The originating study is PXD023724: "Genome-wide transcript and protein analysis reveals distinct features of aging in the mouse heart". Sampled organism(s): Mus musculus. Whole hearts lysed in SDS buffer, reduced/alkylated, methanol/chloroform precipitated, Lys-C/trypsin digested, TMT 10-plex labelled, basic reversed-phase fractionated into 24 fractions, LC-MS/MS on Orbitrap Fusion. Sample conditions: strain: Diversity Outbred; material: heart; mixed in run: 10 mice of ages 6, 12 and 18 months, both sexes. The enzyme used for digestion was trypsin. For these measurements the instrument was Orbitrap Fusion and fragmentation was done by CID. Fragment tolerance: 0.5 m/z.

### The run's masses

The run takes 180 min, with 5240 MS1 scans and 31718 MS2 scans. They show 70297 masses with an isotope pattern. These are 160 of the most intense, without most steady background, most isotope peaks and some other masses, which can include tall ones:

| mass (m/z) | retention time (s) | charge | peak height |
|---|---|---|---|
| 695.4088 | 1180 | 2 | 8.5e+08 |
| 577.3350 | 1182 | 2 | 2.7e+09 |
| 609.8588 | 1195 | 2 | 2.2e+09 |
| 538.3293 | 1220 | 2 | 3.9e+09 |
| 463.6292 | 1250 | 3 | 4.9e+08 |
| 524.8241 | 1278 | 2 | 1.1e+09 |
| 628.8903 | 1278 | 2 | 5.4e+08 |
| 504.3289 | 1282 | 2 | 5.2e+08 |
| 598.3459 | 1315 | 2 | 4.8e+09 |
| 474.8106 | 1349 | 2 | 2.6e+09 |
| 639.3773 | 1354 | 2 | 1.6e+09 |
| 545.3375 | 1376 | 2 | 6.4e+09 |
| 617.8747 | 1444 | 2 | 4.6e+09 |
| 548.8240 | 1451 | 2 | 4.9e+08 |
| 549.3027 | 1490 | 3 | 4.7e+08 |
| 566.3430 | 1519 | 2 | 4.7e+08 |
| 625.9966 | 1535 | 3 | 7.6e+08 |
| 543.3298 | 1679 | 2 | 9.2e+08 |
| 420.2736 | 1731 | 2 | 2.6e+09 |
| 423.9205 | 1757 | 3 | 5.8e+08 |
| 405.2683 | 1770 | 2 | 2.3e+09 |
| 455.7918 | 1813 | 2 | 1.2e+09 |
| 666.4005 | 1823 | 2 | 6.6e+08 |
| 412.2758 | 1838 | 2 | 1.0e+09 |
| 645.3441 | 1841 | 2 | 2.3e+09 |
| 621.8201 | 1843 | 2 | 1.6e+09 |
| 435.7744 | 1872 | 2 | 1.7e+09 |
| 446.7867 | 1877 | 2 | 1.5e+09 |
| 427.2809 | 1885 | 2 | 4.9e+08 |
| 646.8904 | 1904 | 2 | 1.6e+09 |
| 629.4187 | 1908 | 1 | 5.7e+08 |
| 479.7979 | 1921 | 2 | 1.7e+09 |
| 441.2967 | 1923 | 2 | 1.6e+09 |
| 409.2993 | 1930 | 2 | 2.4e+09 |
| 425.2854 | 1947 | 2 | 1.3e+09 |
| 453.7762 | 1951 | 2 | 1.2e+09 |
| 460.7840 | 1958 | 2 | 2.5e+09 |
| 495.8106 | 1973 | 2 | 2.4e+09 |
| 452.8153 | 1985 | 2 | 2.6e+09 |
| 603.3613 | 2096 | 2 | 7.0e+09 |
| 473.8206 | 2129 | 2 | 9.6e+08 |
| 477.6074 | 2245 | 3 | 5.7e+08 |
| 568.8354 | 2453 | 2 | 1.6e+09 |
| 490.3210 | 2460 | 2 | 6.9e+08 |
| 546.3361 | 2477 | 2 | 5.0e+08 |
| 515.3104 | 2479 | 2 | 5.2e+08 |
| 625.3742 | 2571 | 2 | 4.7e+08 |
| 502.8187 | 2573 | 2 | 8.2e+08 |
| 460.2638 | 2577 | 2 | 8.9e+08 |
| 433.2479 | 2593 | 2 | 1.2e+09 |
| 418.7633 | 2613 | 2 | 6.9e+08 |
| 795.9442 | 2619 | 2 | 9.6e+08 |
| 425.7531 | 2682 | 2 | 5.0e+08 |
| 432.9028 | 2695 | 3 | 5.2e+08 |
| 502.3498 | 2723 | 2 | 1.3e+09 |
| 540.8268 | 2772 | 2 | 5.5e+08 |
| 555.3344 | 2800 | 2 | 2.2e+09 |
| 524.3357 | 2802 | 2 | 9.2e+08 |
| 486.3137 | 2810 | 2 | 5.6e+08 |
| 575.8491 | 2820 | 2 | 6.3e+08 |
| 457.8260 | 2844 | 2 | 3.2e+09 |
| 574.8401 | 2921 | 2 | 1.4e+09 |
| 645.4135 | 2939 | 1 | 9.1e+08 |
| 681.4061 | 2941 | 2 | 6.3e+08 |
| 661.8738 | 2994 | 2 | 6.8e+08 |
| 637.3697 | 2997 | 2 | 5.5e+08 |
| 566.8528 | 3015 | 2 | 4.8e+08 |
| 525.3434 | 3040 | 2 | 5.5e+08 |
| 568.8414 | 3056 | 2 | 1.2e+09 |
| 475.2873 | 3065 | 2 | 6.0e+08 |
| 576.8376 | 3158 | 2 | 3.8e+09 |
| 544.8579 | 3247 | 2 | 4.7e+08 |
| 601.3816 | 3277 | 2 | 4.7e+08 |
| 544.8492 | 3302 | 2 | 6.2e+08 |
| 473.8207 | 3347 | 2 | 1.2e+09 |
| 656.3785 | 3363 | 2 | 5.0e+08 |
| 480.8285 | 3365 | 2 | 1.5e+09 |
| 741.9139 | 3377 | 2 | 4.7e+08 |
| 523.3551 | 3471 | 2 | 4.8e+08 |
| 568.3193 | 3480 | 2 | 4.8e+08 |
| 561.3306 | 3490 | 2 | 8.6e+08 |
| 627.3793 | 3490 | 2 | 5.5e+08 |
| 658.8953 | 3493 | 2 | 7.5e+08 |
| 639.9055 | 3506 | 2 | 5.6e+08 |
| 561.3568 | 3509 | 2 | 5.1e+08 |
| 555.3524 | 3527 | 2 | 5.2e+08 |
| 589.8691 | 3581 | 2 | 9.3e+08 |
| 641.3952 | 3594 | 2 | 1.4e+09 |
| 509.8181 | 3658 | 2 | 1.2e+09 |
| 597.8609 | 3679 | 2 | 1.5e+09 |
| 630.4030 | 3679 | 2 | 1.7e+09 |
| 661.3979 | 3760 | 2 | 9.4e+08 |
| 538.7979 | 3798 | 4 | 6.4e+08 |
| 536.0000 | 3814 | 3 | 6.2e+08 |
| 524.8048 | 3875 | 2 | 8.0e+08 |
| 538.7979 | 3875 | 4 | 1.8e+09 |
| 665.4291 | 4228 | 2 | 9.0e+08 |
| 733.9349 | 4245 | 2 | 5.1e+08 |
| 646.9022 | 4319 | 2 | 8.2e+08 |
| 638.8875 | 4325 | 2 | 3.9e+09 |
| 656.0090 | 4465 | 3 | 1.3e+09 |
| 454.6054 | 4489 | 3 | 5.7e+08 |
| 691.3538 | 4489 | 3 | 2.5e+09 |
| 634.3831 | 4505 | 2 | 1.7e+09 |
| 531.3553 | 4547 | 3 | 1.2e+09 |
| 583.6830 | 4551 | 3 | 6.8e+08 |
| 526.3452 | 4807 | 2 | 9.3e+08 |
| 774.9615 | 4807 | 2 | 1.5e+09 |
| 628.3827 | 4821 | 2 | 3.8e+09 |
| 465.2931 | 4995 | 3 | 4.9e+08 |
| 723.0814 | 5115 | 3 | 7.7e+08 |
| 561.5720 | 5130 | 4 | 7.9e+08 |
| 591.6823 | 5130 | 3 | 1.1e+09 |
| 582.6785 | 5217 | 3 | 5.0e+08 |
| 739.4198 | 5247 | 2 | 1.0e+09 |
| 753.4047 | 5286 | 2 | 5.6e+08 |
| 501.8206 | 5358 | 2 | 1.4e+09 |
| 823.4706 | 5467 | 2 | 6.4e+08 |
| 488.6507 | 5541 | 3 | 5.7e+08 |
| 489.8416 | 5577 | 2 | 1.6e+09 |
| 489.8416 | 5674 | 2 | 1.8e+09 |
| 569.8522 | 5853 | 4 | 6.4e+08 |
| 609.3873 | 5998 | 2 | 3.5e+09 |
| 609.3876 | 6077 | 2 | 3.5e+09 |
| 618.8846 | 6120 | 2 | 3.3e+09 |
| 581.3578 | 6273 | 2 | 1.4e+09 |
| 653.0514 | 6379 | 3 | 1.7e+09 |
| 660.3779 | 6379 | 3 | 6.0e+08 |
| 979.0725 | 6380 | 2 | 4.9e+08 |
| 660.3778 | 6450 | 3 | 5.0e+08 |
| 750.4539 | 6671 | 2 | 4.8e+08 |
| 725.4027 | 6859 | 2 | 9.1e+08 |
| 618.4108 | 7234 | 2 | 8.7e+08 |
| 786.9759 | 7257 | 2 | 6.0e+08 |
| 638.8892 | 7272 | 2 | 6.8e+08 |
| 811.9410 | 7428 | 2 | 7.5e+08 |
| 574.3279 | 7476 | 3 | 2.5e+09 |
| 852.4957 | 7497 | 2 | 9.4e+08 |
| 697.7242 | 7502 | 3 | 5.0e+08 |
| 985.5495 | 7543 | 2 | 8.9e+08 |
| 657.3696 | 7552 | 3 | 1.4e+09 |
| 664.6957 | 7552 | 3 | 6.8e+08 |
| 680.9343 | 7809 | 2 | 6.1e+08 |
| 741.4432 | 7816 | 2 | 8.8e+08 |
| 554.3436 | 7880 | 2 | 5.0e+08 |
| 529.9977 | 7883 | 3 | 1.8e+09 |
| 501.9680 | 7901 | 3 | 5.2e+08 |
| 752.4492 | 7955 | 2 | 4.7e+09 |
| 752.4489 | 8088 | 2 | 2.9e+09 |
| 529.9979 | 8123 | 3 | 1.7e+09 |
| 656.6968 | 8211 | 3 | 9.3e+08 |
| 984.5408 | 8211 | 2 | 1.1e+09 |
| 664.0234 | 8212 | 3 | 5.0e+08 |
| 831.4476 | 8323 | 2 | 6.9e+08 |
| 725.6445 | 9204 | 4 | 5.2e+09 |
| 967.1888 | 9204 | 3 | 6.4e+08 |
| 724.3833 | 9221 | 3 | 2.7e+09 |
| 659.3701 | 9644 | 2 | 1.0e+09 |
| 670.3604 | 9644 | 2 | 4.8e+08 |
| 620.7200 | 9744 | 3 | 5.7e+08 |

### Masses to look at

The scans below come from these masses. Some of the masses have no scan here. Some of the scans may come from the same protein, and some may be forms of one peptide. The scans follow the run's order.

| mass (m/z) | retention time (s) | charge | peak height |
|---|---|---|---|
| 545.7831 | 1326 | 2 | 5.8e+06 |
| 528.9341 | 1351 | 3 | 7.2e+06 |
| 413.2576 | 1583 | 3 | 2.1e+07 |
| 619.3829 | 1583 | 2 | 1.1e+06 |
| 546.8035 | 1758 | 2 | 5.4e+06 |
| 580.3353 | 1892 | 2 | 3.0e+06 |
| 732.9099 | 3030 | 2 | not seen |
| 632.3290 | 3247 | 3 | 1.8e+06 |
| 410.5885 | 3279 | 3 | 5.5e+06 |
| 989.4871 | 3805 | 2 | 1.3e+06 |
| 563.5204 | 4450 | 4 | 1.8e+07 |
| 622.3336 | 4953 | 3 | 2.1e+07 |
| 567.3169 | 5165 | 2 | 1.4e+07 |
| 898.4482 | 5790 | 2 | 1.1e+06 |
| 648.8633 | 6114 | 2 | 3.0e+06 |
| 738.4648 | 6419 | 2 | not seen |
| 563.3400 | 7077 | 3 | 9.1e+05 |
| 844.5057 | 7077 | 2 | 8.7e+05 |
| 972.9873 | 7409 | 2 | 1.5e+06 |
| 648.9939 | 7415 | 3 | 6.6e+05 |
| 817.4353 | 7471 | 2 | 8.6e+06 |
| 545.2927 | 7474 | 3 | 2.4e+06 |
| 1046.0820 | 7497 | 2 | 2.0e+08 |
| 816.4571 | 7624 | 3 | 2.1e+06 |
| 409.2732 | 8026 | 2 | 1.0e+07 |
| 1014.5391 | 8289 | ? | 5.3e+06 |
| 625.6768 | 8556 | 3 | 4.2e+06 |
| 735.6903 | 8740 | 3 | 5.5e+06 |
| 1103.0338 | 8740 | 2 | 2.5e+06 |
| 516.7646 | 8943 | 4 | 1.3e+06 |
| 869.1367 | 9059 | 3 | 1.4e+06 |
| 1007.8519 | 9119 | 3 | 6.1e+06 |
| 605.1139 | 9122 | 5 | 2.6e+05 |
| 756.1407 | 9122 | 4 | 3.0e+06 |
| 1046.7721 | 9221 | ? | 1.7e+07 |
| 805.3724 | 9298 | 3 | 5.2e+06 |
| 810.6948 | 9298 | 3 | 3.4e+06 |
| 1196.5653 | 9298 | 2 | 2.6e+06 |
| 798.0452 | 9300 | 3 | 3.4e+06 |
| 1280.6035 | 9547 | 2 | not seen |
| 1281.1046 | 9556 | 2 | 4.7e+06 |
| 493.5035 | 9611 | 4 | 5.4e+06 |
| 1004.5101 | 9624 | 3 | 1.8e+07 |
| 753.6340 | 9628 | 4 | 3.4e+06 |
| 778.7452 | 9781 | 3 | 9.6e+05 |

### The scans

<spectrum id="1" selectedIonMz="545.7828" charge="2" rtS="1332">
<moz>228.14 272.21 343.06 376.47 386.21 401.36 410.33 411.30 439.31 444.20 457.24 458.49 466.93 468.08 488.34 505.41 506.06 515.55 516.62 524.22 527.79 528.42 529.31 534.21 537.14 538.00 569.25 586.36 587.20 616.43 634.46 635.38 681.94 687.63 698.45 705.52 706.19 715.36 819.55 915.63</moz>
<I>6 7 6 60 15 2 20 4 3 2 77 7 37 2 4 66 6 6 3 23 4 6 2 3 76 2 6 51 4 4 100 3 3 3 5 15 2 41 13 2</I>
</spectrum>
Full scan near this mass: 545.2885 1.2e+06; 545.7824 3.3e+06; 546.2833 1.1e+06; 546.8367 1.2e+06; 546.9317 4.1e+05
Peptide call: (+42.01)-GAGASAEEK(+229.16) - firm
From: Guanine nucleotide-binding protein G(t) subunit alpha-1 (Gnat1, P20612)
Marked peaks:
376.47	y1
505.41	y2
634.46	y3
705.52	y4
228.14	b3
386.21	b5
457.24	b6
586.36	b7
715.36	b8
488.34	y2-NH3
616.43	y3-H2O
439.31	b6-H2O
537.14	p-H2O^2
587.20	b7 isotope
635.38	y3 isotope

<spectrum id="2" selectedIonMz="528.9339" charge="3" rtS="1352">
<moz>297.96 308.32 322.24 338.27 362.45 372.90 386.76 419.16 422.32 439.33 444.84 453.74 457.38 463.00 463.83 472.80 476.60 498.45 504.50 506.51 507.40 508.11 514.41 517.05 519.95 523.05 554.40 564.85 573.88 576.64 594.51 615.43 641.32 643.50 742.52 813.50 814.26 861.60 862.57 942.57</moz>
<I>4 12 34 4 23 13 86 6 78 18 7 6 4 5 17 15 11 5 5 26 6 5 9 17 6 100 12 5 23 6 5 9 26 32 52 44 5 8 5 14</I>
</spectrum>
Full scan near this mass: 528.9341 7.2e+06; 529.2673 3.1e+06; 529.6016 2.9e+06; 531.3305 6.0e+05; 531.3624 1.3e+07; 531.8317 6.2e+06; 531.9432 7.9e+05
Peptide call: (+229.16)-LYHEATSDTYR - firm
From: Transmembrane protein 70, mitochondrial (Tmem70, Q921N7)
Marked peaks:
338.27	y2
439.33	y3
554.40	y4
641.32	y5
742.52	y6
813.50	y7
942.57	y8
506.51	b2
643.50	b3
322.24	b3^2
386.76	b4^2
422.32	b5^2
472.80	b6^2
573.88	b8^2
463.00	y8-H2O^2
615.43	b9-H2O^2 or a3
523.05	p-H2O^3

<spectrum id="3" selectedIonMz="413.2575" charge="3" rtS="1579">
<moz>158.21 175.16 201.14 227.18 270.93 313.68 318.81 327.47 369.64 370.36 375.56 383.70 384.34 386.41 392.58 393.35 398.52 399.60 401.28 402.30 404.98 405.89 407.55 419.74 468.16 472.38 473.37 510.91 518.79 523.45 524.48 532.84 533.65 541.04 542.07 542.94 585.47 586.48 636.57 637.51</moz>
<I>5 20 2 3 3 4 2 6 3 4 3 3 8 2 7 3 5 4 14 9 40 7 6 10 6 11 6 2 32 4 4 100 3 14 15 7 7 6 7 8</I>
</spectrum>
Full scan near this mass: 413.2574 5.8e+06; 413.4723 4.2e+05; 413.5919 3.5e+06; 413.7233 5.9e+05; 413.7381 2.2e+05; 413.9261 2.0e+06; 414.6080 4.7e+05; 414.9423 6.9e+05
Peptide call: (+229.16)-RPGLLAPER - firm
From: non-specific serine/threonine protein kinase (Obscn, E9QQ96)
Marked peaks:
175.16	y1
401.28	y3
472.38	y4
585.47	y5
386.41	b1
327.47	b4^2
419.74	b6^2

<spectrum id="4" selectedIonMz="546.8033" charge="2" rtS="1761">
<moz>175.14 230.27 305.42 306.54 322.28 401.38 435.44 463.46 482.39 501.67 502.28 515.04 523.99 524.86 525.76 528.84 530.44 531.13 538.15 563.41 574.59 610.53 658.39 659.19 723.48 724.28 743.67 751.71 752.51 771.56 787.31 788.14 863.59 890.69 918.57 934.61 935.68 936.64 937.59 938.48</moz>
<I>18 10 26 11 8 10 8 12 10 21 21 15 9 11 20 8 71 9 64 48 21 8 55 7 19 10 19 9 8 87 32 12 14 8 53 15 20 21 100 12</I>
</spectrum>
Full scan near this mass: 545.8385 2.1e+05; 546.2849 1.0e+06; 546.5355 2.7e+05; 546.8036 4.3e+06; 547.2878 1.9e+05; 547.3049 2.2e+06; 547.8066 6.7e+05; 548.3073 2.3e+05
Peptide call: (+229.16)-GNEQIFR - firm
From: H-2 class I histocompatibility antigen, K-K alpha chain (H2-K1, P04223)
Marked peaks:
175.14	y1
322.28	y2
435.44	y3
563.41	y4
401.38	b2
530.44	b3
658.39	b4
771.56	b5
918.57	b6
502.28	a3
538.15	p-H2O^2

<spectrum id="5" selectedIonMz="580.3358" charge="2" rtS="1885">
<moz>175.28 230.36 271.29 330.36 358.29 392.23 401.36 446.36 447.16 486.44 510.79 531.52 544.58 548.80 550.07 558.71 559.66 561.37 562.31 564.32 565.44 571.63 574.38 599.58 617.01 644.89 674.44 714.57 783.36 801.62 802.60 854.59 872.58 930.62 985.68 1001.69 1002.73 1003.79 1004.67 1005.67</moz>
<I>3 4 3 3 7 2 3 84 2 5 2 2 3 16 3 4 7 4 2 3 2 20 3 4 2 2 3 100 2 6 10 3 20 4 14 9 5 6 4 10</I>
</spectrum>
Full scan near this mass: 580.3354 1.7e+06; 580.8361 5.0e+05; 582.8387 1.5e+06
Peptide call: (+229.16)-QQLDSALR - firm
From: Dystonin (Dst, Q91ZU6)
Marked peaks:
175.28	y1
446.36	y4
561.37	y5
674.44	y6
802.60	y7
358.29	b1
486.44	b2
599.58	b3
714.57	b4
801.62	b5
872.58	b6
985.68	b7
271.29	y2-NH3
854.59	b6-H2O
330.36	a1
571.63	p-H2O^2
562.31	y5 isotope

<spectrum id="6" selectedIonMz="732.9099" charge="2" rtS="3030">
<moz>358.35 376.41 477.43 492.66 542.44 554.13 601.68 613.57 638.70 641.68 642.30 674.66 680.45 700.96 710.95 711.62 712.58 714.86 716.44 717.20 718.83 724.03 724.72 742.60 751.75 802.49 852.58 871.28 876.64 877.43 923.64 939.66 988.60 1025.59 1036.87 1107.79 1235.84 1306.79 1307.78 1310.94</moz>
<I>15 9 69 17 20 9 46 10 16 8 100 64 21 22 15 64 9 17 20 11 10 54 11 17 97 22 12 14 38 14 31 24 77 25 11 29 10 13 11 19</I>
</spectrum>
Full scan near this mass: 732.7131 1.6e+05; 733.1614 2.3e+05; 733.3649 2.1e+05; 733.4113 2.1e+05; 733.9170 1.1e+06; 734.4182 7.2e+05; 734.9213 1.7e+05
Peptide call: (+229.16)-QALAEMDTK(+229.16) - firm
From: Dystonin (Dst, Q91ZU6)
Marked peaks:
376.41	y1
477.43	y2
852.58	y5
923.64	y6
1107.79	y8
358.35	b1
542.44	b3
613.57	b4
742.60	b5
988.60	b7
724.03	p-H2O^2

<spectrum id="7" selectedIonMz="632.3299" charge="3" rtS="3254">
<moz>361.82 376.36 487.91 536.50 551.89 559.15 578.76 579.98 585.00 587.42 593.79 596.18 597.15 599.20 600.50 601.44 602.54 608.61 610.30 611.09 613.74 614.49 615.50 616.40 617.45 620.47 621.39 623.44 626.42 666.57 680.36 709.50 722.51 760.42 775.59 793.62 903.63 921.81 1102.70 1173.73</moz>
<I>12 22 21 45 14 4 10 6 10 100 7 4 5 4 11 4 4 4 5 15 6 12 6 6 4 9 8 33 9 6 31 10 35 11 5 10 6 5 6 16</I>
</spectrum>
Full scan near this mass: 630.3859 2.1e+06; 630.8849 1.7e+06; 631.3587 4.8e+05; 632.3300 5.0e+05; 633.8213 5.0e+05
Peptide call: (+229.16)-QVSTEEAQAWC(+57.02)K(+229.16) - firm
From: Ras-related protein Rab-9A (Rab9a, Q9R0M6)
Marked peaks:
376.36	y1
536.50	y2
722.51	y3
361.82	y3^2
793.62	y4
487.91	b7^2
1102.70	b8
551.89	b8^2
1173.73	b9
587.42	b9^2
680.36	b10^2
775.59	y4-H2O
760.42	b11^2 or y11-H2O^2

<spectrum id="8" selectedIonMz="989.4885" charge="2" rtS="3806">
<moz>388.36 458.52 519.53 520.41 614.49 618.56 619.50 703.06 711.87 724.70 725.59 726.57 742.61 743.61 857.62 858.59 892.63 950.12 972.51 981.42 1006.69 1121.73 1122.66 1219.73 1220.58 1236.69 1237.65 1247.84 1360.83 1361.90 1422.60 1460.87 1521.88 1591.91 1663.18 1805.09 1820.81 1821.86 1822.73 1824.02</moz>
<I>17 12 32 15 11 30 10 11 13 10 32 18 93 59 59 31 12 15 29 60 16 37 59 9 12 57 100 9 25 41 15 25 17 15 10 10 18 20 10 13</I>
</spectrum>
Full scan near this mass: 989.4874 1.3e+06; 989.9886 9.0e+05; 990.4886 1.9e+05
Peptide call: (+229.16)-SAMVNC(+57.02)NDDQGVLLGR - firm
From: Protein-glutamine gamma-glutamyltransferase 2 (Tgm2, P21981)
Marked peaks:
458.52	y4
614.49	y6
742.61	y7
857.62	y8
972.51	y9
1360.83	y12
388.36	b2
519.53	b3
618.56	b4
892.63	b6
1006.69	b7
1121.73	b8
1236.69	b9
724.70	y7-H2O
725.59	y7-NH3
1219.73	b9-NH3
520.41	b3 isotope
619.50	b4 isotope
726.57	y7-NH3 isotope
858.59	y8 isotope

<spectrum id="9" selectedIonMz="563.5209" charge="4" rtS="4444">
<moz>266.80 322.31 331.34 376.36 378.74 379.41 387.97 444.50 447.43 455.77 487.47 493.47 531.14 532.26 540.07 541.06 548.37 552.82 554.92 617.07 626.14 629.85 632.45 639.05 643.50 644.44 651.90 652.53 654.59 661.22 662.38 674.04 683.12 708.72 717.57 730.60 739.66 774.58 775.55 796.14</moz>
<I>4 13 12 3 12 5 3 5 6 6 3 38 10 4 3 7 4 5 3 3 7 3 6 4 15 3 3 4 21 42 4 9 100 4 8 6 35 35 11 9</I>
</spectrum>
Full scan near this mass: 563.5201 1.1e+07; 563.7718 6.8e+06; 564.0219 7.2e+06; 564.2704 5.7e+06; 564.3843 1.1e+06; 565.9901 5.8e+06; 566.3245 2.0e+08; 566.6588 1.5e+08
Peptide call: (+229.16)-GC(+57.02)ITIIGGGDTATC(+57.02)C(+57.02)AK(+229.16) + a calcium ion in place of two protons (+37.947 Da) (site open) - tentative
From: Phosphoglycerate kinase 1 (Pgk1, P09411), if the peptide is right
Marked peaks:
376.36	y1
654.59	y10^2
683.12	y11^2
739.66	y12^2
796.14	y13^2
661.22	b4
331.34	b4^2
774.58	b5
674.04	y11-H2O^2
643.50	b4-H2O
644.44	b4-H2O isotope
662.38	b4 isotope
775.55	b5 isotope

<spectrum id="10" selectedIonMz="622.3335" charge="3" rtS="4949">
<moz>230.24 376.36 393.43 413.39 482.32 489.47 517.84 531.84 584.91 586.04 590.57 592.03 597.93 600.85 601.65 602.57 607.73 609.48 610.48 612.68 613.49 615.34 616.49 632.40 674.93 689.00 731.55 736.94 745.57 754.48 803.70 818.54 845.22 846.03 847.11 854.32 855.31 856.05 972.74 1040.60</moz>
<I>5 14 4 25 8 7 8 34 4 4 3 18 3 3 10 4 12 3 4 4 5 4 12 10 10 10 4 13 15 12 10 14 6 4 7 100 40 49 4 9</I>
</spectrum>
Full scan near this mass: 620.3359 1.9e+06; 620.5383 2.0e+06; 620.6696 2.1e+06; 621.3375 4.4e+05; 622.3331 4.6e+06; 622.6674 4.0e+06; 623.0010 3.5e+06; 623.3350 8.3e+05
Peptide call: (+229.16)-YSGC(+57.02)LTESNLIK(+229.16) with a sodium ion in place of a proton (+21.982 Da) (unlocalised) - tentative
From: Protein-glutamine gamma-glutamyltransferase 2 (Tgm2, P21981), if the peptide is right
Marked peaks:
376.36	y1
489.47	y2
803.70	y5
584.91	y8^2
736.94	y11^2
393.43	b1
531.84	b7^2
632.40	b9^2
689.00	b10^2
745.57	b11^2
616.49	p-H2O^3

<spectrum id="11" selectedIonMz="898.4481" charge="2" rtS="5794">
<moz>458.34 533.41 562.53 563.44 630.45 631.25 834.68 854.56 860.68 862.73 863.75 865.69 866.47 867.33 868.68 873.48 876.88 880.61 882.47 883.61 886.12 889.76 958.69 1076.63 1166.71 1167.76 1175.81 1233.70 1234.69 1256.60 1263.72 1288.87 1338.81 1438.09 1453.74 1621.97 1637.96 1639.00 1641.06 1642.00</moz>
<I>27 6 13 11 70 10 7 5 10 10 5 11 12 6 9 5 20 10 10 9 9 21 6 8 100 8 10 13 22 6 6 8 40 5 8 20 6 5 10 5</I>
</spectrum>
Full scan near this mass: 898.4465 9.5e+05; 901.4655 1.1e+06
Peptide call: (+229.16)-IDGN(+0.98)GNFQVLMSDR - firm
From: von Willebrand factor (Vwf, Q8CIZ8)
Marked peaks:
1166.71	y10
1338.81	y12
1453.74	y13
458.34	b2
630.45	b4
1076.63	b8
1175.81	b9
1288.87	b10
1621.97	b13
1263.72	y11-H2O
889.76	p-H2O^2
1167.76	y10 isotope

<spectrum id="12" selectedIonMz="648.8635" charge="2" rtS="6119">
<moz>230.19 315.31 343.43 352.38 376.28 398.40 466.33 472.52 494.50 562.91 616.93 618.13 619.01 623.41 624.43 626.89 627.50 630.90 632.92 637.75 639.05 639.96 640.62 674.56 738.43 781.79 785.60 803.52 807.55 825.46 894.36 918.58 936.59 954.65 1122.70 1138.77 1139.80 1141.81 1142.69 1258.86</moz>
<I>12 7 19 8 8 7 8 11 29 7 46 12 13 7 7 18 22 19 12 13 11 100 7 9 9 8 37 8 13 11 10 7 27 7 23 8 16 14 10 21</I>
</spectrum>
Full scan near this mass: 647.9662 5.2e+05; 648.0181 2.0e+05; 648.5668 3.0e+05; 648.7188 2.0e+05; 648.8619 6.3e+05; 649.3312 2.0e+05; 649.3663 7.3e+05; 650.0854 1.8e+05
Peptide call: (+229.16)-TYVMGLLDR - firm
From: Striatin-interacting proteins 2 (Strip2, Q8C9H6)
Marked peaks:
803.52	y7
494.50	b2
894.36	b6
1122.70	b8
785.60	y7-H2O
466.33	a2
639.96	p-H2O^2

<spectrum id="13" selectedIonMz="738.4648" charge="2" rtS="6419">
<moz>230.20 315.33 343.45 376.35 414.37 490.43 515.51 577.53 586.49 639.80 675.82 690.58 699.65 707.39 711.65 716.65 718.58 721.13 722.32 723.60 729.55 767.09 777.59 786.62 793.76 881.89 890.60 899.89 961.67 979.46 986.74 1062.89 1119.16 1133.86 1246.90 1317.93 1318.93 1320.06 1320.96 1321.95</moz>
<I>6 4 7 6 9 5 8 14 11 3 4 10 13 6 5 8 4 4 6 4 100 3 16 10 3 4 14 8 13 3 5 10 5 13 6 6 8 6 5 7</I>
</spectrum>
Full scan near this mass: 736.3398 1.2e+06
Peptide call: (+229.16)-LATAVSLTNK(+229.16) - fair
From: Apolipoprotein B-100 (Apob, E9Q414), if the peptide is right
Marked peaks:
376.35	y1
490.43	y2
890.60	y6
961.67	y7
1062.89	y8
1133.86	y9
343.45	b1
414.37	b2
515.51	b3
586.49	b4
986.74	b8
315.33	a1
729.55	p-H2O^2

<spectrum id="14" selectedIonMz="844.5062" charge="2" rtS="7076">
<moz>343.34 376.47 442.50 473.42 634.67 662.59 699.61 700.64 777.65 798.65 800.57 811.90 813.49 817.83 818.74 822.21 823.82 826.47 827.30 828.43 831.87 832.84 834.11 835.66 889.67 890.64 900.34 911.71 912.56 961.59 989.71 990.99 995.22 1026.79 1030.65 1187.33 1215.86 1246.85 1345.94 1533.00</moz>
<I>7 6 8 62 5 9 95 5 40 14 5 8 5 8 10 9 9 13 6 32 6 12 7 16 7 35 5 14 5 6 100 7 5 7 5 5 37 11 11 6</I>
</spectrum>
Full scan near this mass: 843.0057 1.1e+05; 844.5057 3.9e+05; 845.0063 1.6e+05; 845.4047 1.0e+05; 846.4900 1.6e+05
Peptide call: (+229.16)-LVGYDLVPEPK(+229.16) - firm
From: Cytochrome c oxidase subunit 5A, mitochondrial (Cox5a, P12787)
Marked peaks:
376.47	y1
473.42	y2
699.61	y4
798.65	y5
911.71	y6
1026.79	y7
1246.85	y9
1345.94	y10
343.34	b1
442.50	b2
662.59	b4
777.65	b5
890.64	b6
989.71	b7
1215.86	b9
634.67	a4
835.66	p-H2O^2
700.64	y4 isotope
912.56	y6 isotope

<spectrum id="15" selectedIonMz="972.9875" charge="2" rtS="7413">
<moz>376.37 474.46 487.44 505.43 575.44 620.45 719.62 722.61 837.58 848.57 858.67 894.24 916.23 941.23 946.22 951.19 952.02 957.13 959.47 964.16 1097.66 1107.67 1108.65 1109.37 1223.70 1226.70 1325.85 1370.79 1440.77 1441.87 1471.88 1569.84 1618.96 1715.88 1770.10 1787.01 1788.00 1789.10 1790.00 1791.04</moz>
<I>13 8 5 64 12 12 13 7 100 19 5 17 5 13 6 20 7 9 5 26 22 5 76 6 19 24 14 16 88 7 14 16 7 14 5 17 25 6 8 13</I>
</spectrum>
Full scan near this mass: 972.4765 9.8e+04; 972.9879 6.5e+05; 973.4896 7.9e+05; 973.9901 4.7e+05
Peptide call: (+229.16)-PFTFDMEEVDEK(+229.16) - firm
From: Transmembrane protein 70, mitochondrial (Tmem70, Q921N7)
Marked peaks:
376.37	y1
505.43	y2
620.45	y3
719.62	y4
848.57	y5
1108.65	y7
1223.70	y8
1370.79	y9
1471.88	y10
1618.96	y11
474.46	b2
575.44	b3
722.61	b4
837.58	b5
1097.66	b7
1226.70	b8
1325.85	b9
1440.77	b10
1569.84	b11
487.44	y2-H2O
959.47	y6-H2O
964.16	p-H2O^2
1441.87	b10 isotope

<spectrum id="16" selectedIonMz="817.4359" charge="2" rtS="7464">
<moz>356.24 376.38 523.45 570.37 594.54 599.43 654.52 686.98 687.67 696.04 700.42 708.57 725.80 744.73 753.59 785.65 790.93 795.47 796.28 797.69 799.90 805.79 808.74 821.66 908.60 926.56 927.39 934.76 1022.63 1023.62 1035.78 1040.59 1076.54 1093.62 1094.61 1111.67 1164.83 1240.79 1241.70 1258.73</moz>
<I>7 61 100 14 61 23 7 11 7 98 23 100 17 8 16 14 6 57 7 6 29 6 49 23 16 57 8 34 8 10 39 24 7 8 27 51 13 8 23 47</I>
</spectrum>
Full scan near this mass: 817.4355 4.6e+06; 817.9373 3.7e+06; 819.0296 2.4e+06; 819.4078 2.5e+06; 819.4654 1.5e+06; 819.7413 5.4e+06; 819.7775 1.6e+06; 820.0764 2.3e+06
Peptide call: GADPEETILNAFK(+229.16) - firm
From: Myosin regulatory light chain 2, ventricular/cardiac muscle isoform (Myl2, P51667)
Marked peaks:
376.38	y1
523.45	y2
594.54	y3
708.57	y4
821.66	y5
934.76	y6
1035.78	y7
1164.83	y8
696.04	y10^2
753.59	y11^2
599.43	b6
700.42	b7
926.56	b9
1040.59	b10
1111.67	b11
1258.73	b12
686.98	y10-H2O^2
744.73	y11-H2O^2
795.47	b8-H2O
908.60	b9-H2O
1022.63	b10-H2O
1023.62	b10-NH3
1093.62	b11-H2O
1094.61	b11-NH3
1240.79	b12-H2O
1241.70	b12-NH3
808.74	p-H2O^2
796.28	b8-H2O isotope
927.39	b9 isotope

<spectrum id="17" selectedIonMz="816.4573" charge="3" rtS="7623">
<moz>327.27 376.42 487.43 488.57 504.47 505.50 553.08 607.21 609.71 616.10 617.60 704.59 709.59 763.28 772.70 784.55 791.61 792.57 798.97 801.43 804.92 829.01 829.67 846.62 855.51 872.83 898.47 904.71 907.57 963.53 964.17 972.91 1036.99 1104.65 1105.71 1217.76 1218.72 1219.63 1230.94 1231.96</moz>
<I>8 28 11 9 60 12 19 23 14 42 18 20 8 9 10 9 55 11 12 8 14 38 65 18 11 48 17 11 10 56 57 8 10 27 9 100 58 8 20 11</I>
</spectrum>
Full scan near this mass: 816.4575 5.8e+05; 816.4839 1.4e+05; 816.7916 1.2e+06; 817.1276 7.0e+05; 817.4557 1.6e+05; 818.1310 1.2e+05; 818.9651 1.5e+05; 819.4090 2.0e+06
Peptide call: (+229.16)-FNNQIEELPTQISSLQK(+229.16) - firm
From: Ras suppressor protein 1 (Rsu1, Q01730)
Marked peaks:
376.42	y1
504.47	y2
617.60	y3
704.59	y4
791.61	y5
904.71	y6
1230.94	y9
616.10	y9^2
801.43	y12^2
846.62	b5
1104.65	b7
553.08	b7^2
1217.76	b8
609.71	b8^2
772.70	b11^2
829.01	b12^2
872.83	b13^2
972.91	b15^2
1036.99	b16^2
487.43	y2-NH3
607.21	y9-H2O^2
963.53	b15-H2O^2
505.50	y2 isotope
792.57	y5 isotope
1105.71	b7 isotope
1218.72	b8 isotope
1231.96	y9 isotope

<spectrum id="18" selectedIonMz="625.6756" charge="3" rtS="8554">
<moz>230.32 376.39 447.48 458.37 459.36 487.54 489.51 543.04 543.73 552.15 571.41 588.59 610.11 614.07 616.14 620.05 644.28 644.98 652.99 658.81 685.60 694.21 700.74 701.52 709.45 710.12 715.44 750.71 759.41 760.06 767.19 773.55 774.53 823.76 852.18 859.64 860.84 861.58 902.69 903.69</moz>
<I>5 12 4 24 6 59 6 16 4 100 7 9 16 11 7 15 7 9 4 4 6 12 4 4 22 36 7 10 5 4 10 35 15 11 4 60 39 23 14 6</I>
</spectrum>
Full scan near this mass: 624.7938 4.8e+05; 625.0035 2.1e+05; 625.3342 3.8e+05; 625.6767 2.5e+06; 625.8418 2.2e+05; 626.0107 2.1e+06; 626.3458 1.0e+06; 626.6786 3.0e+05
Peptide call: unknown

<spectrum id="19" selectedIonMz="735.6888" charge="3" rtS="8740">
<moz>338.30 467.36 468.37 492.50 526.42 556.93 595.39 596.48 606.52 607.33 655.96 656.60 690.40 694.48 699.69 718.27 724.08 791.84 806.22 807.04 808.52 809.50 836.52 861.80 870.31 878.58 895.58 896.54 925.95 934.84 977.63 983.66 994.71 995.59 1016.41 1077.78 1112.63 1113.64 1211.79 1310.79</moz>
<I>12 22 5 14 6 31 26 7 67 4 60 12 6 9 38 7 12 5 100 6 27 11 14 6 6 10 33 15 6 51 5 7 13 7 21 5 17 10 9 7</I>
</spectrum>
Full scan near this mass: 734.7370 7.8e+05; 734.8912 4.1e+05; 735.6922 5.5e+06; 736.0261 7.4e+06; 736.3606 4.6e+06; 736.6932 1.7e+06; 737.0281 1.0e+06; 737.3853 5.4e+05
Peptide call: (+229.16)-SMQEMFEVVSNVQEYR - firm
From: Coenzyme Q-binding protein COQ10 homolog B, mitochondrial (Coq10a, E9Q3H6)
Marked peaks:
338.30	y2
467.36	y3
595.39	y4
694.48	y5
808.52	y6
895.58	y7
994.71	y8
836.52	b5
983.66	b6
492.50	b6^2
1112.63	b7
556.93	b7^2
1211.79	b8
606.52	b8^2
1310.79	b9
655.96	b9^2
699.69	b10^2
806.22	b12^2
934.84	b14^2
1016.41	b15^2
878.58	y7-NH3
977.63	y8-NH3
690.40	b10-H2O^2
468.37	y3 isotope
596.48	y4 isotope
809.50	y6 isotope
896.54	y7 isotope
995.59	y8 isotope
1113.64	b7 isotope

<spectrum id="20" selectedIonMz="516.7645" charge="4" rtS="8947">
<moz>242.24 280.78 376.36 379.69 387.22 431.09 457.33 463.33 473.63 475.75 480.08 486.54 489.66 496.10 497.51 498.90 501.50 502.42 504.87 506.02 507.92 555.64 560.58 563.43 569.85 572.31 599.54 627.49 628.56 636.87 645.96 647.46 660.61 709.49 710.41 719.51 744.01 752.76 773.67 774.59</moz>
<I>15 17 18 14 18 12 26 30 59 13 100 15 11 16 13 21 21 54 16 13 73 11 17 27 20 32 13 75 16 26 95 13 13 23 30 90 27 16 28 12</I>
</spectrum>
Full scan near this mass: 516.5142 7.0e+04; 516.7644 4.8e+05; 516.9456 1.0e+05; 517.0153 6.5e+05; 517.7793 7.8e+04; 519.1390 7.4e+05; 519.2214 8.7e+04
Peptide call: (+229.16)-GIGGIFFDDLDSPSK(+229.16), carrying a calcium ion in place of two protons (+37.947 Da) at an undetermined site - good
From: Oxygen-dependent coproporphyrinogen-III oxidase, mitochondrial (Cpox, P36552)
Marked peaks:
376.36	y1
463.33	y2
560.58	y3
280.78	y3^2
647.46	y4
496.10	y7^2
572.31	y8^2
645.96	y9^2
719.51	y10^2
457.33	b3
627.49	b5
709.49	b11^2
744.01	b12-H2O^2
628.56	b5 isotope

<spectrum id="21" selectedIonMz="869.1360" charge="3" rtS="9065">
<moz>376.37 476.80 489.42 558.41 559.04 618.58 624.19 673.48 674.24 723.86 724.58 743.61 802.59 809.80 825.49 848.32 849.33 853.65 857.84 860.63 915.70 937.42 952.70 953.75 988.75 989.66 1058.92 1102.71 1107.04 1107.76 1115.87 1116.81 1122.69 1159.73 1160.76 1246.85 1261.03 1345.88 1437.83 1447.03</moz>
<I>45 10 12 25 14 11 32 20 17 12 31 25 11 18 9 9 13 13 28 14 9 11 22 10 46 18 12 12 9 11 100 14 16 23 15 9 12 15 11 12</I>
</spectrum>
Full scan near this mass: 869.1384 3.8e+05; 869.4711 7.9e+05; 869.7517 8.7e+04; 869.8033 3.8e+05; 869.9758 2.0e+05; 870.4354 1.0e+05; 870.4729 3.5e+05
Peptide call: (+229.16)-VEAPNLVYMVTGNPASDEIK(+229.16) - firm
From: von Willebrand factor (Vwf, Q8CIZ8)
Marked peaks:
376.37	y1
489.42	y2
618.58	y3
988.75	y7
1102.71	y8
1159.73	y9
853.65	b6
952.70	b7
558.41	b8^2
1246.85	b9
624.19	b9^2
1345.88	b10
673.48	b10^2
1447.03	b11
809.80	b13^2
937.42	b16^2
1115.87	b19^2
802.59	y5-H2O
743.61	b12-H2O^2
953.75	b7 isotope
989.66	y7 isotope
1160.76	y9 isotope

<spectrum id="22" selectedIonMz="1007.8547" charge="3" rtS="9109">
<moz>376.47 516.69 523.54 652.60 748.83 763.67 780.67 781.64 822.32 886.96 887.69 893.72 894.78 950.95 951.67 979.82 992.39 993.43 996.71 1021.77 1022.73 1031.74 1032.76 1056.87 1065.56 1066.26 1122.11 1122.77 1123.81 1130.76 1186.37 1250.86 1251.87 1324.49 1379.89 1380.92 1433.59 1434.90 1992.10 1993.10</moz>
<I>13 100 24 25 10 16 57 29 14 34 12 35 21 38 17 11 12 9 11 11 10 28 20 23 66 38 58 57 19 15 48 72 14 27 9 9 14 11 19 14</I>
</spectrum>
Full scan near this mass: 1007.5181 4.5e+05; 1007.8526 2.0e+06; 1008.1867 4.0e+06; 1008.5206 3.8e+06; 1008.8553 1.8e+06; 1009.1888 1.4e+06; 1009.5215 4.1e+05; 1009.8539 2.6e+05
Peptide call: (+229.16)-RIEGGSSN(+0.98)VFSMFEQTQIQEFK(+229.16) - good
From: Myosin regulatory light chain 2, ventricular/cardiac muscle isoform (Myl2, P51667)
Marked peaks:
376.47	y1
523.54	y2
652.60	y3
780.67	y4
893.72	y5
1021.77	y6
1122.77	y7
1250.86	y8
1379.89	y9
1031.74	b8
516.69	b8^2
1130.76	b9
748.83	b12^2
822.32	b13^2
950.95	b15^2
763.67	y4-NH3
992.39	b16-H2O^2
781.64	y4 isotope
894.78	y5 isotope
1032.76	b8 isotope
1123.81	y7 isotope
1251.87	y8 isotope
1380.92	y9 isotope

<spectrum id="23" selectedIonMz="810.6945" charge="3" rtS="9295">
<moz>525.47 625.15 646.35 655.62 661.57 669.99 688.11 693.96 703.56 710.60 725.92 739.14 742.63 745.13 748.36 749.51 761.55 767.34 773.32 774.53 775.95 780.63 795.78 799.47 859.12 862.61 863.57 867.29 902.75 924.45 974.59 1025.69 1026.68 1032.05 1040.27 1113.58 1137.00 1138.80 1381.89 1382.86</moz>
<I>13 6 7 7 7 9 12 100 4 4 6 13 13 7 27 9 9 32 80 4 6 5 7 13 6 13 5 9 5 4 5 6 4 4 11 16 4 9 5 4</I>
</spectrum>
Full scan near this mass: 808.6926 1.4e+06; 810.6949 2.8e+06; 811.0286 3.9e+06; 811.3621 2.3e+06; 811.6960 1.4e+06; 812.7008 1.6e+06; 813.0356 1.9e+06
Peptide call: (+229.16)-EYLNLYLQDSPEAC(+57.02)DYGL with a calcium ion in place of two protons (+37.947 Da) (unlocalised) - tentative
From: Glutathione S-transferase omega-1 (Gsto1, O09131), if the peptide is right
Marked peaks:
862.61	b5
1025.69	b6
1138.80	b7
1381.89	b9
867.29	b12^2
902.75	b13^2
1040.27	b15^2
725.92	b10-H2O^2
863.57	b5 isotope
1026.68	b6 isotope
1382.86	b9 isotope

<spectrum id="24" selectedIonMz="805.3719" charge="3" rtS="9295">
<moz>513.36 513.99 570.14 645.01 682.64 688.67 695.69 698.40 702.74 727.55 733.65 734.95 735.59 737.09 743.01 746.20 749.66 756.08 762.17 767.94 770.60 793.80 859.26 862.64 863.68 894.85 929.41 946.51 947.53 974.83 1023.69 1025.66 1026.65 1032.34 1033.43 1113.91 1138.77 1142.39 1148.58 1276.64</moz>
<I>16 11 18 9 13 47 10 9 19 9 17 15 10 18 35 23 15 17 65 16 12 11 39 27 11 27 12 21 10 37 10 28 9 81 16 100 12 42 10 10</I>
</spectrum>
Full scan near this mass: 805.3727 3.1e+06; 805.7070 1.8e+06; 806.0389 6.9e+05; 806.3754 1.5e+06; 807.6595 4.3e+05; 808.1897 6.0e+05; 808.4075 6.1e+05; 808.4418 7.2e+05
Peptide call: (+229.16)-EYLNLYLQDSPEAC(+57.02)DYGL with a sodium ion in place of a proton (+21.982 Da); the site is not settled - tentative
From: Glutathione S-transferase omega-1 (Gsto1, O09131), if the peptide is right
Marked peaks:
698.40	y6
946.51	y8
1148.58	y10
1276.64	y11
749.66	b4
862.64	b5
1025.66	b6
1138.77	b7
570.14	b7^2
734.95	b10^2
859.26	b12^2
894.85	b13^2
974.83	b14^2
1032.34	b15^2
1113.91	b16^2
1142.39	b17^2
682.64	b9-H2O^2
863.68	b5 isotope
947.53	y8 isotope
1026.65	b6 isotope

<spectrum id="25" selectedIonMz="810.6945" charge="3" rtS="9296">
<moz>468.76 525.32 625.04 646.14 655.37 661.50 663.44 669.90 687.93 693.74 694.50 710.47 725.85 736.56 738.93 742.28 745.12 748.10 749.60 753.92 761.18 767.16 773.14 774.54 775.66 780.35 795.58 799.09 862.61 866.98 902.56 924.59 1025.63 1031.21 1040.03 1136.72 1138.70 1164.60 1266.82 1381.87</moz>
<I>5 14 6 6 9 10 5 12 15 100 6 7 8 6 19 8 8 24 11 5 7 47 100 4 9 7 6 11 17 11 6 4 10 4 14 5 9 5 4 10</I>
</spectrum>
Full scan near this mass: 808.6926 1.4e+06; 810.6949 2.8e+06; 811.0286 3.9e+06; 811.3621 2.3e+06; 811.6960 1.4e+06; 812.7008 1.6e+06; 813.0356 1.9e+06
Peptide call: (+229.16)-EYLNLYLQDSPEAC(+57.02)DYGL plus a calcium ion in place of two protons (+37.947 Da), site not determined - tentative
From: Glutathione S-transferase omega-1 (Gsto1, O09131), if the peptide is right
Marked peaks:
1164.60	y10
749.60	b4
862.61	b5
1025.63	b6
1138.70	b7
1266.82	b8
1381.87	b9
866.98	b12^2
902.56	b13^2
1040.03	b15^2
774.54	b11-H2O^2
1031.21	b15-H2O^2

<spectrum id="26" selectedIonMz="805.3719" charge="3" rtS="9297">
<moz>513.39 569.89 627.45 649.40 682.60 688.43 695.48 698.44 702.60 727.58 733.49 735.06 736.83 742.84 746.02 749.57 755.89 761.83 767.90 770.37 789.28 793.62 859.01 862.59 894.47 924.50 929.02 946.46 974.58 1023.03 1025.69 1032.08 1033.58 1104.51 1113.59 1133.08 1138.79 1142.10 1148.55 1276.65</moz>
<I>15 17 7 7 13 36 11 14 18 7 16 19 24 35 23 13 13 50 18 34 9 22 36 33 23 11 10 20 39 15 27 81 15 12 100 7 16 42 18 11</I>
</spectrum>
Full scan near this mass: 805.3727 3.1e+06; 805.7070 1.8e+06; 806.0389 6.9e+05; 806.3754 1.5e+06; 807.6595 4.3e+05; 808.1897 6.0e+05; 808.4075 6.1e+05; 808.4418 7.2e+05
Peptide call: (+229.16)-EYLNLYLQDSPEAC(+57.02)DYGL with a sodium ion in place of a proton (+21.982 Da); the site is not settled - tentative
From: Glutathione S-transferase omega-1 (Gsto1, O09131), if the peptide is right
Marked peaks:
627.45	y5
698.44	y6
946.46	y8
1033.58	y9
1148.55	y10
1276.65	y11
749.57	b4
862.59	b5
1025.69	b6
513.39	b6^2
1138.79	b7
735.06	b10^2
859.01	b12^2
894.47	b13^2
974.58	b14^2
1032.08	b15^2
1113.59	b16^2
1142.10	b17^2
682.60	b9-H2O^2
1023.03	b15-H2O^2
1133.08	b17-H2O^2

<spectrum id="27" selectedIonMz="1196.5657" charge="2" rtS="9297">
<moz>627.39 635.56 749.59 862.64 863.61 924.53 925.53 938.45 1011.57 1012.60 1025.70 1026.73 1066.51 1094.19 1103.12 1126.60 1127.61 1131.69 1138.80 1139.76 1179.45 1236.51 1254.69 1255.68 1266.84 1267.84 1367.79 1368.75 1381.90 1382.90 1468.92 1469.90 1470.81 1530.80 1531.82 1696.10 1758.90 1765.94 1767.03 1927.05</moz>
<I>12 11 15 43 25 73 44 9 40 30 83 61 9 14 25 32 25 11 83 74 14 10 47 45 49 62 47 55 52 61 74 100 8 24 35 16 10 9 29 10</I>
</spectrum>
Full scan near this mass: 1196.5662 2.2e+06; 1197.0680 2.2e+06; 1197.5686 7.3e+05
Peptide call: (+229.16)-EYLNLYLQDSPEAC(+57.02)DYGL - firm
From: Glutathione S-transferase omega-1 (Gsto1, O09131)
Marked peaks:
627.39	y5
924.53	y8
1011.57	y9
1126.60	y10
1254.69	y11
1367.79	y12
1530.80	y13
635.56	b3
749.59	b4
862.64	b5
1025.70	b6
1138.80	b7
1266.84	b8
1381.90	b9
1468.92	b10
1765.94	b13
863.61	b5 isotope
925.53	y8 isotope
1012.60	y9 isotope
1026.73	b6 isotope
1127.61	y10 isotope
1139.76	b7 isotope
1255.68	y11 isotope

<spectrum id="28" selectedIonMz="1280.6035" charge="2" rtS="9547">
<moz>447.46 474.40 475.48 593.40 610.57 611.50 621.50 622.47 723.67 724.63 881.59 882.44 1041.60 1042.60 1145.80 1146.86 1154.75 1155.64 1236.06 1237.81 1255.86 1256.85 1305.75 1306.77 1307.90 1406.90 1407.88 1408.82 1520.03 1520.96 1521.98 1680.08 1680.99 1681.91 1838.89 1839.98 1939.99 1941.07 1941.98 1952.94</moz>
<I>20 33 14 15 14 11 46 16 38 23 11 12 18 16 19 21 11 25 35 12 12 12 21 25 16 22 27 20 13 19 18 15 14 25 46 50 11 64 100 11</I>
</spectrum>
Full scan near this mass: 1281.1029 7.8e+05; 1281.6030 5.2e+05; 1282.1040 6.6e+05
Peptide call: (+229.16)-DEFPYC(+57.02)LTC(+57.02)FC(+57.02)DLYAK(+229.16) - firm
From: Four and a half LIM domains protein 2 (Fhl2, O70433)
Marked peaks:
447.46	y2
610.57	y3
723.67	y4
1145.80	y7
1305.75	y8
1406.90	y9
1520.03	y10
1680.08	y11
1939.99	y13
474.40	b2
621.50	b3
881.59	b5
1041.60	b6
1154.75	b7
1255.86	b8
1237.81	b8-H2O
593.40	a3
475.48	b2 isotope
622.47	b3 isotope
724.63	y4 isotope
1256.85	b8 isotope
1680.99	y11 isotope

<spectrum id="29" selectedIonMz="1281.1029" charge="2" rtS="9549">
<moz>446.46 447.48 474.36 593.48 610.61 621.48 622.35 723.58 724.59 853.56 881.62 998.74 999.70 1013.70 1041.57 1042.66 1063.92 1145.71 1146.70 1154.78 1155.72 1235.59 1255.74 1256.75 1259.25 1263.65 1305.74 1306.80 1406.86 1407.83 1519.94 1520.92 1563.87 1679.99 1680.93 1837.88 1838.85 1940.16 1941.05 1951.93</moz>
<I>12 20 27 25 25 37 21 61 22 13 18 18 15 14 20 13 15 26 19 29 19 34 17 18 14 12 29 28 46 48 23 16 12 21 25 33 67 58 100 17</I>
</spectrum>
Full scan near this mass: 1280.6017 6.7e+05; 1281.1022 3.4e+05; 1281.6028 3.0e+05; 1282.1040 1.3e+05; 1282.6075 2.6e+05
Peptide call: (+229.16)-DEFPYC(+57.02)LTC(+57.02)FC(+57.02)DLYAK(+229.16) with an M+1 precursor - firm
From: Four and a half LIM domains protein 2 (Fhl2, O70433)
Marked peaks:
447.48	y2
610.61	y3
723.58	y4
998.74	y6
1145.71	y7
1305.74	y8
1406.86	y9
1519.94	y10
1679.99	y11
1940.16	y13
474.36	b2
621.48	b3
881.62	b5
1041.57	b6
1154.78	b7
1255.74	b8
1837.88	b12
446.46	a2
853.56	a5
1013.70	a6
593.48	a3 or y3-NH3
724.59	y4 isotope
1042.66	b6 isotope
1146.70	y7 isotope
1155.72	b7 isotope
1306.80	y8 isotope
1407.83	y9 isotope
1520.92	y10 isotope
1680.93	y11 isotope

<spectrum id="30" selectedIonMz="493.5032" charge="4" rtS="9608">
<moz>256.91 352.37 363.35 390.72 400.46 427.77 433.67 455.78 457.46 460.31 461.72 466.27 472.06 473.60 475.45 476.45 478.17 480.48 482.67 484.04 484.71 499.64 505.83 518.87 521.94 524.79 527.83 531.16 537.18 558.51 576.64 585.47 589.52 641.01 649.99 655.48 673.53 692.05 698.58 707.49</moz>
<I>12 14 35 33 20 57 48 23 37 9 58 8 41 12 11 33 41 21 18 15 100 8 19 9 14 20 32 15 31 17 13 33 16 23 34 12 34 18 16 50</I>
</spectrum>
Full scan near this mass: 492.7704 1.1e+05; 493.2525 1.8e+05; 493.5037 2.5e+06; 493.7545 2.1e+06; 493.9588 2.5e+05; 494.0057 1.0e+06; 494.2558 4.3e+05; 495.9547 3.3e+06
Peptide call: unassigned

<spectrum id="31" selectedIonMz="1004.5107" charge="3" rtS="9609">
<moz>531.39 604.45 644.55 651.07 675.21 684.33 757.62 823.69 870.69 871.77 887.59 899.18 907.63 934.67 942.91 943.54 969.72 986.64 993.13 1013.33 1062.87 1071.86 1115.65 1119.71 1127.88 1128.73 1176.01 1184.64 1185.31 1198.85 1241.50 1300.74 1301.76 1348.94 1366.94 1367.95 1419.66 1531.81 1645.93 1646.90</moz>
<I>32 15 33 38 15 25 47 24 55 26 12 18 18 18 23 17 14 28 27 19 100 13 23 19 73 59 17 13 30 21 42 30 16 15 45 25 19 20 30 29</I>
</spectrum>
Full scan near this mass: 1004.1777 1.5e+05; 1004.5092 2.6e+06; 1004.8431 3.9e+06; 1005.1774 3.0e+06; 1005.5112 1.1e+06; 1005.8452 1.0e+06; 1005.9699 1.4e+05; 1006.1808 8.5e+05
Peptide call: (+229.16)-DC(+57.02)VGPEVENAC(+57.02)ANPAAGTVILLENLR - firm
From: Phosphoglycerate kinase 1 (Pgk1, P09411)
Marked peaks:
531.39	y4
644.55	y5
757.62	y6
870.69	y7
969.72	y8
1198.85	y11
1366.94	y13
684.33	y13^2
604.45	b3
887.59	b6
986.64	b7
1115.65	b8
1300.74	b10
651.07	b10^2
1531.81	b12
1645.93	b13
823.69	b13^2
907.63	b15^2
942.91	b16^2
1071.86	b19^2
1184.64	b21^2
1241.50	b22^2
1419.66	b25^2
1348.94	y13-H2O
675.21	y13-H2O^2
1062.87	b19-H2O^2 or y20^2
1127.88	y10 or y21^2
871.77	y7 isotope
1301.76	b10 isotope
1367.95	y13 isotope
1646.90	b13 isotope

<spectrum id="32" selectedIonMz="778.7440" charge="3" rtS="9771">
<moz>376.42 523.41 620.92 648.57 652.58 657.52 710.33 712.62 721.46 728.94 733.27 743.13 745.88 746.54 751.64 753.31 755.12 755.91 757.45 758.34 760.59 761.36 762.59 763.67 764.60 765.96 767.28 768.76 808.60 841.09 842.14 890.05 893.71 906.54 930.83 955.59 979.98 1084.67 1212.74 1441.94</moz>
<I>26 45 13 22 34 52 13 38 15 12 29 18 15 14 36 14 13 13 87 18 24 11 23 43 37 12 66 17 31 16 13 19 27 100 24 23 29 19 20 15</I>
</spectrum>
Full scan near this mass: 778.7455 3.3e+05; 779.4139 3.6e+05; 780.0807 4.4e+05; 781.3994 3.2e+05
Against scan 22, the neutral mass is about 687.33 Da lighter. The peaks in common include that scan's y1, y2, y3 and y5.
Peptide call: (+229.16)-NVFSMFEQTQIQEFK(+229.16) - firm
From: Myosin regulatory light chain 2, ventricular/cardiac muscle isoform (Myl2, P51667)
Marked peaks:
376.42	y1
523.41	y2
652.58	y3
893.71	y5
808.60	b5
955.59	b6
1084.67	b7
1212.74	b8
657.52	b9^2
1441.94	b10
721.46	b10^2
906.54	b13^2
979.98	b14^2
762.59	y4-H2O
755.12	y10-H2O^2
648.57	b9-H2O^2
712.62	b10-H2O^2

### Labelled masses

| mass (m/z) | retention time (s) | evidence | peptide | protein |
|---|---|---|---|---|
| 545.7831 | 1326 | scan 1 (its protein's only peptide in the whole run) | (+42.01)-GAGASAEEK(+229.16) | Gnat1 (rests on one peptide) |
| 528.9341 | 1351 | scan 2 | (+229.16)-LYHEATSDTYR | Tmem70 |
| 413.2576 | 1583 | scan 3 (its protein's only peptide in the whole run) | (+229.16)-RPGLLAPER | Obscn (rests on one peptide) |
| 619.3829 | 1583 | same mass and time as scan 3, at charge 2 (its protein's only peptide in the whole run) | (+229.16)-RPGLLAPER | Obscn (rests on one peptide) |
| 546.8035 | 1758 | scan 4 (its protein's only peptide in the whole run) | (+229.16)-GNEQIFR | H2-K1 (rests on one peptide) |
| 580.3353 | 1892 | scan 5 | (+229.16)-QQLDSALR | Dst |
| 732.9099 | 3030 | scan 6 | (+229.16)-QALAEMDTK(+229.16) | Dst |
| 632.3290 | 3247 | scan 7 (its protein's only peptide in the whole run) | (+229.16)-QVSTEEAQAWC(+57.02)K(+229.16) | Rab9a (rests on one peptide) |
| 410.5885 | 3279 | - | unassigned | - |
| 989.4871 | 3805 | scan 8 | (+229.16)-SAMVNC(+57.02)NDDQGVLLGR | Tgm2 |
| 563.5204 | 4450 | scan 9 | (+229.16)-GC(+57.02)ITIIGGGDTATC(+57.02)C(+57.02)AK(+229.16) with a calcium ion in place of two protons (+37.947 Da); the site is not settled (only a guess) | Pgk1, if the peptide is right |
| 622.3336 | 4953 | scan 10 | (+229.16)-YSGC(+57.02)LTESNLIK(+229.16) and a sodium ion in place of a proton (+21.982 Da), position not fixed by the fragments (only a guess) | Tgm2, if the peptide is right |
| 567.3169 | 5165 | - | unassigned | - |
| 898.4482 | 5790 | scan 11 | (+229.16)-IDGN(+0.98)GNFQVLMSDR | Vwf |
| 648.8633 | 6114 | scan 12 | (+229.16)-TYVMGLLDR | Strip2 |
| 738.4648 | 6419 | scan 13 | (+229.16)-LATAVSLTNK(+229.16) (uncertain) | Apob, if the peptide is right |
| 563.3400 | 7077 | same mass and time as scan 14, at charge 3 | (+229.16)-LVGYDLVPEPK(+229.16) | Cox5a |
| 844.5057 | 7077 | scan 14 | (+229.16)-LVGYDLVPEPK(+229.16) | Cox5a |
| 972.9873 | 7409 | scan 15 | (+229.16)-PFTFDMEEVDEK(+229.16) | Tmem70 |
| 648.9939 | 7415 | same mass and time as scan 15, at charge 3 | (+229.16)-PFTFDMEEVDEK(+229.16) | Tmem70 |
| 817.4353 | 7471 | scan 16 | GADPEETILNAFK(+229.16) | Myl2 |
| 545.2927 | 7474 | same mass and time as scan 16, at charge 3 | GADPEETILNAFK(+229.16) | Myl2 |
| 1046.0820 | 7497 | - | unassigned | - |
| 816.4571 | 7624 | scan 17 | (+229.16)-FNNQIEELPTQISSLQK(+229.16) | Rsu1 |
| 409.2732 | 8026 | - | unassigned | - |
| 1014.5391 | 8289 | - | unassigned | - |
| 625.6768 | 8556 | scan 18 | unassigned | - |
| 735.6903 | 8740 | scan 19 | (+229.16)-SMQEMFEVVSNVQEYR | Coq10a |
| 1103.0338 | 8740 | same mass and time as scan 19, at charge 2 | (+229.16)-SMQEMFEVVSNVQEYR | Coq10a |
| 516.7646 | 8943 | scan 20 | (+229.16)-GIGGIFFDDLDSPSK(+229.16) with a calcium ion in place of two protons (+37.947 Da) (unlocalised) | Cpox |
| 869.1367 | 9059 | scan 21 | (+229.16)-VEAPNLVYMVTGNPASDEIK(+229.16) | Vwf |
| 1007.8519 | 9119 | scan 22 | (+229.16)-RIEGGSSN(+0.98)VFSMFEQTQIQEFK(+229.16) | Myl2 |
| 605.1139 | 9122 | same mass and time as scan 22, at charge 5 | (+229.16)-RIEGGSSN(+0.98)VFSMFEQTQIQEFK(+229.16) | Myl2 |
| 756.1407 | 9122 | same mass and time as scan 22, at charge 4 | (+229.16)-RIEGGSSN(+0.98)VFSMFEQTQIQEFK(+229.16) | Myl2 |
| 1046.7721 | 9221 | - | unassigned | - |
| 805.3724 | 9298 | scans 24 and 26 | (+229.16)-EYLNLYLQDSPEAC(+57.02)DYGL plus a sodium ion in place of a proton (+21.982 Da), site not determined (only a guess) | Gsto1, if the peptide is right |
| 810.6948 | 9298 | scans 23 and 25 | (+229.16)-EYLNLYLQDSPEAC(+57.02)DYGL with a calcium ion in place of two protons (+37.947 Da); the site is not settled (only a guess) | Gsto1, if the peptide is right |
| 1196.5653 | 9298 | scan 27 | (+229.16)-EYLNLYLQDSPEAC(+57.02)DYGL | Gsto1 |
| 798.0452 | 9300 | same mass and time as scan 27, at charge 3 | (+229.16)-EYLNLYLQDSPEAC(+57.02)DYGL | Gsto1 |
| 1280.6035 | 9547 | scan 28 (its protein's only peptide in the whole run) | (+229.16)-DEFPYC(+57.02)LTC(+57.02)FC(+57.02)DLYAK(+229.16) | Fhl2 (rests on one peptide) |
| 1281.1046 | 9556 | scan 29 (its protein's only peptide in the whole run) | (+229.16)-DEFPYC(+57.02)LTC(+57.02)FC(+57.02)DLYAK(+229.16) with an M+1 precursor | Fhl2 (rests on one peptide) |
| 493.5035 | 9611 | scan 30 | unassigned | - |
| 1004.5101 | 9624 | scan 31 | (+229.16)-DC(+57.02)VGPEVENAC(+57.02)ANPAAGTVILLENLR | Pgk1 |
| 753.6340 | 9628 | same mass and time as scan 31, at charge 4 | (+229.16)-DC(+57.02)VGPEVENAC(+57.02)ANPAAGTVILLENLR | Pgk1 |
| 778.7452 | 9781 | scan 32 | (+229.16)-NVFSMFEQTQIQEFK(+229.16) | Myl2 |

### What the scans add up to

- Scans 2 and 15: 2 peptides of Transmembrane protein 70, mitochondrial (Tmem70, Q921N7). These scans cover residues 164-174 and 235-246 of its 253 residues.
- Scans 5 and 6: 2 peptides of Dystonin (Dst, Q91ZU6). These scans cover residues 4528-4536 and 6301-6308 of its 7393 residues.
- Scans 11 and 21: 2 peptides of von Willebrand factor (Vwf, Q8CIZ8). These scans cover residues 140-153 and 1598-1617 of its 2813 residues.
- Scans 16, 22 and 32: 3 peptides of Myosin regulatory light chain 2, ventricular/cardiac muscle isoform (Myl2, P51667). These scans cover residues 9-30 and 92-104 of its 166 residues.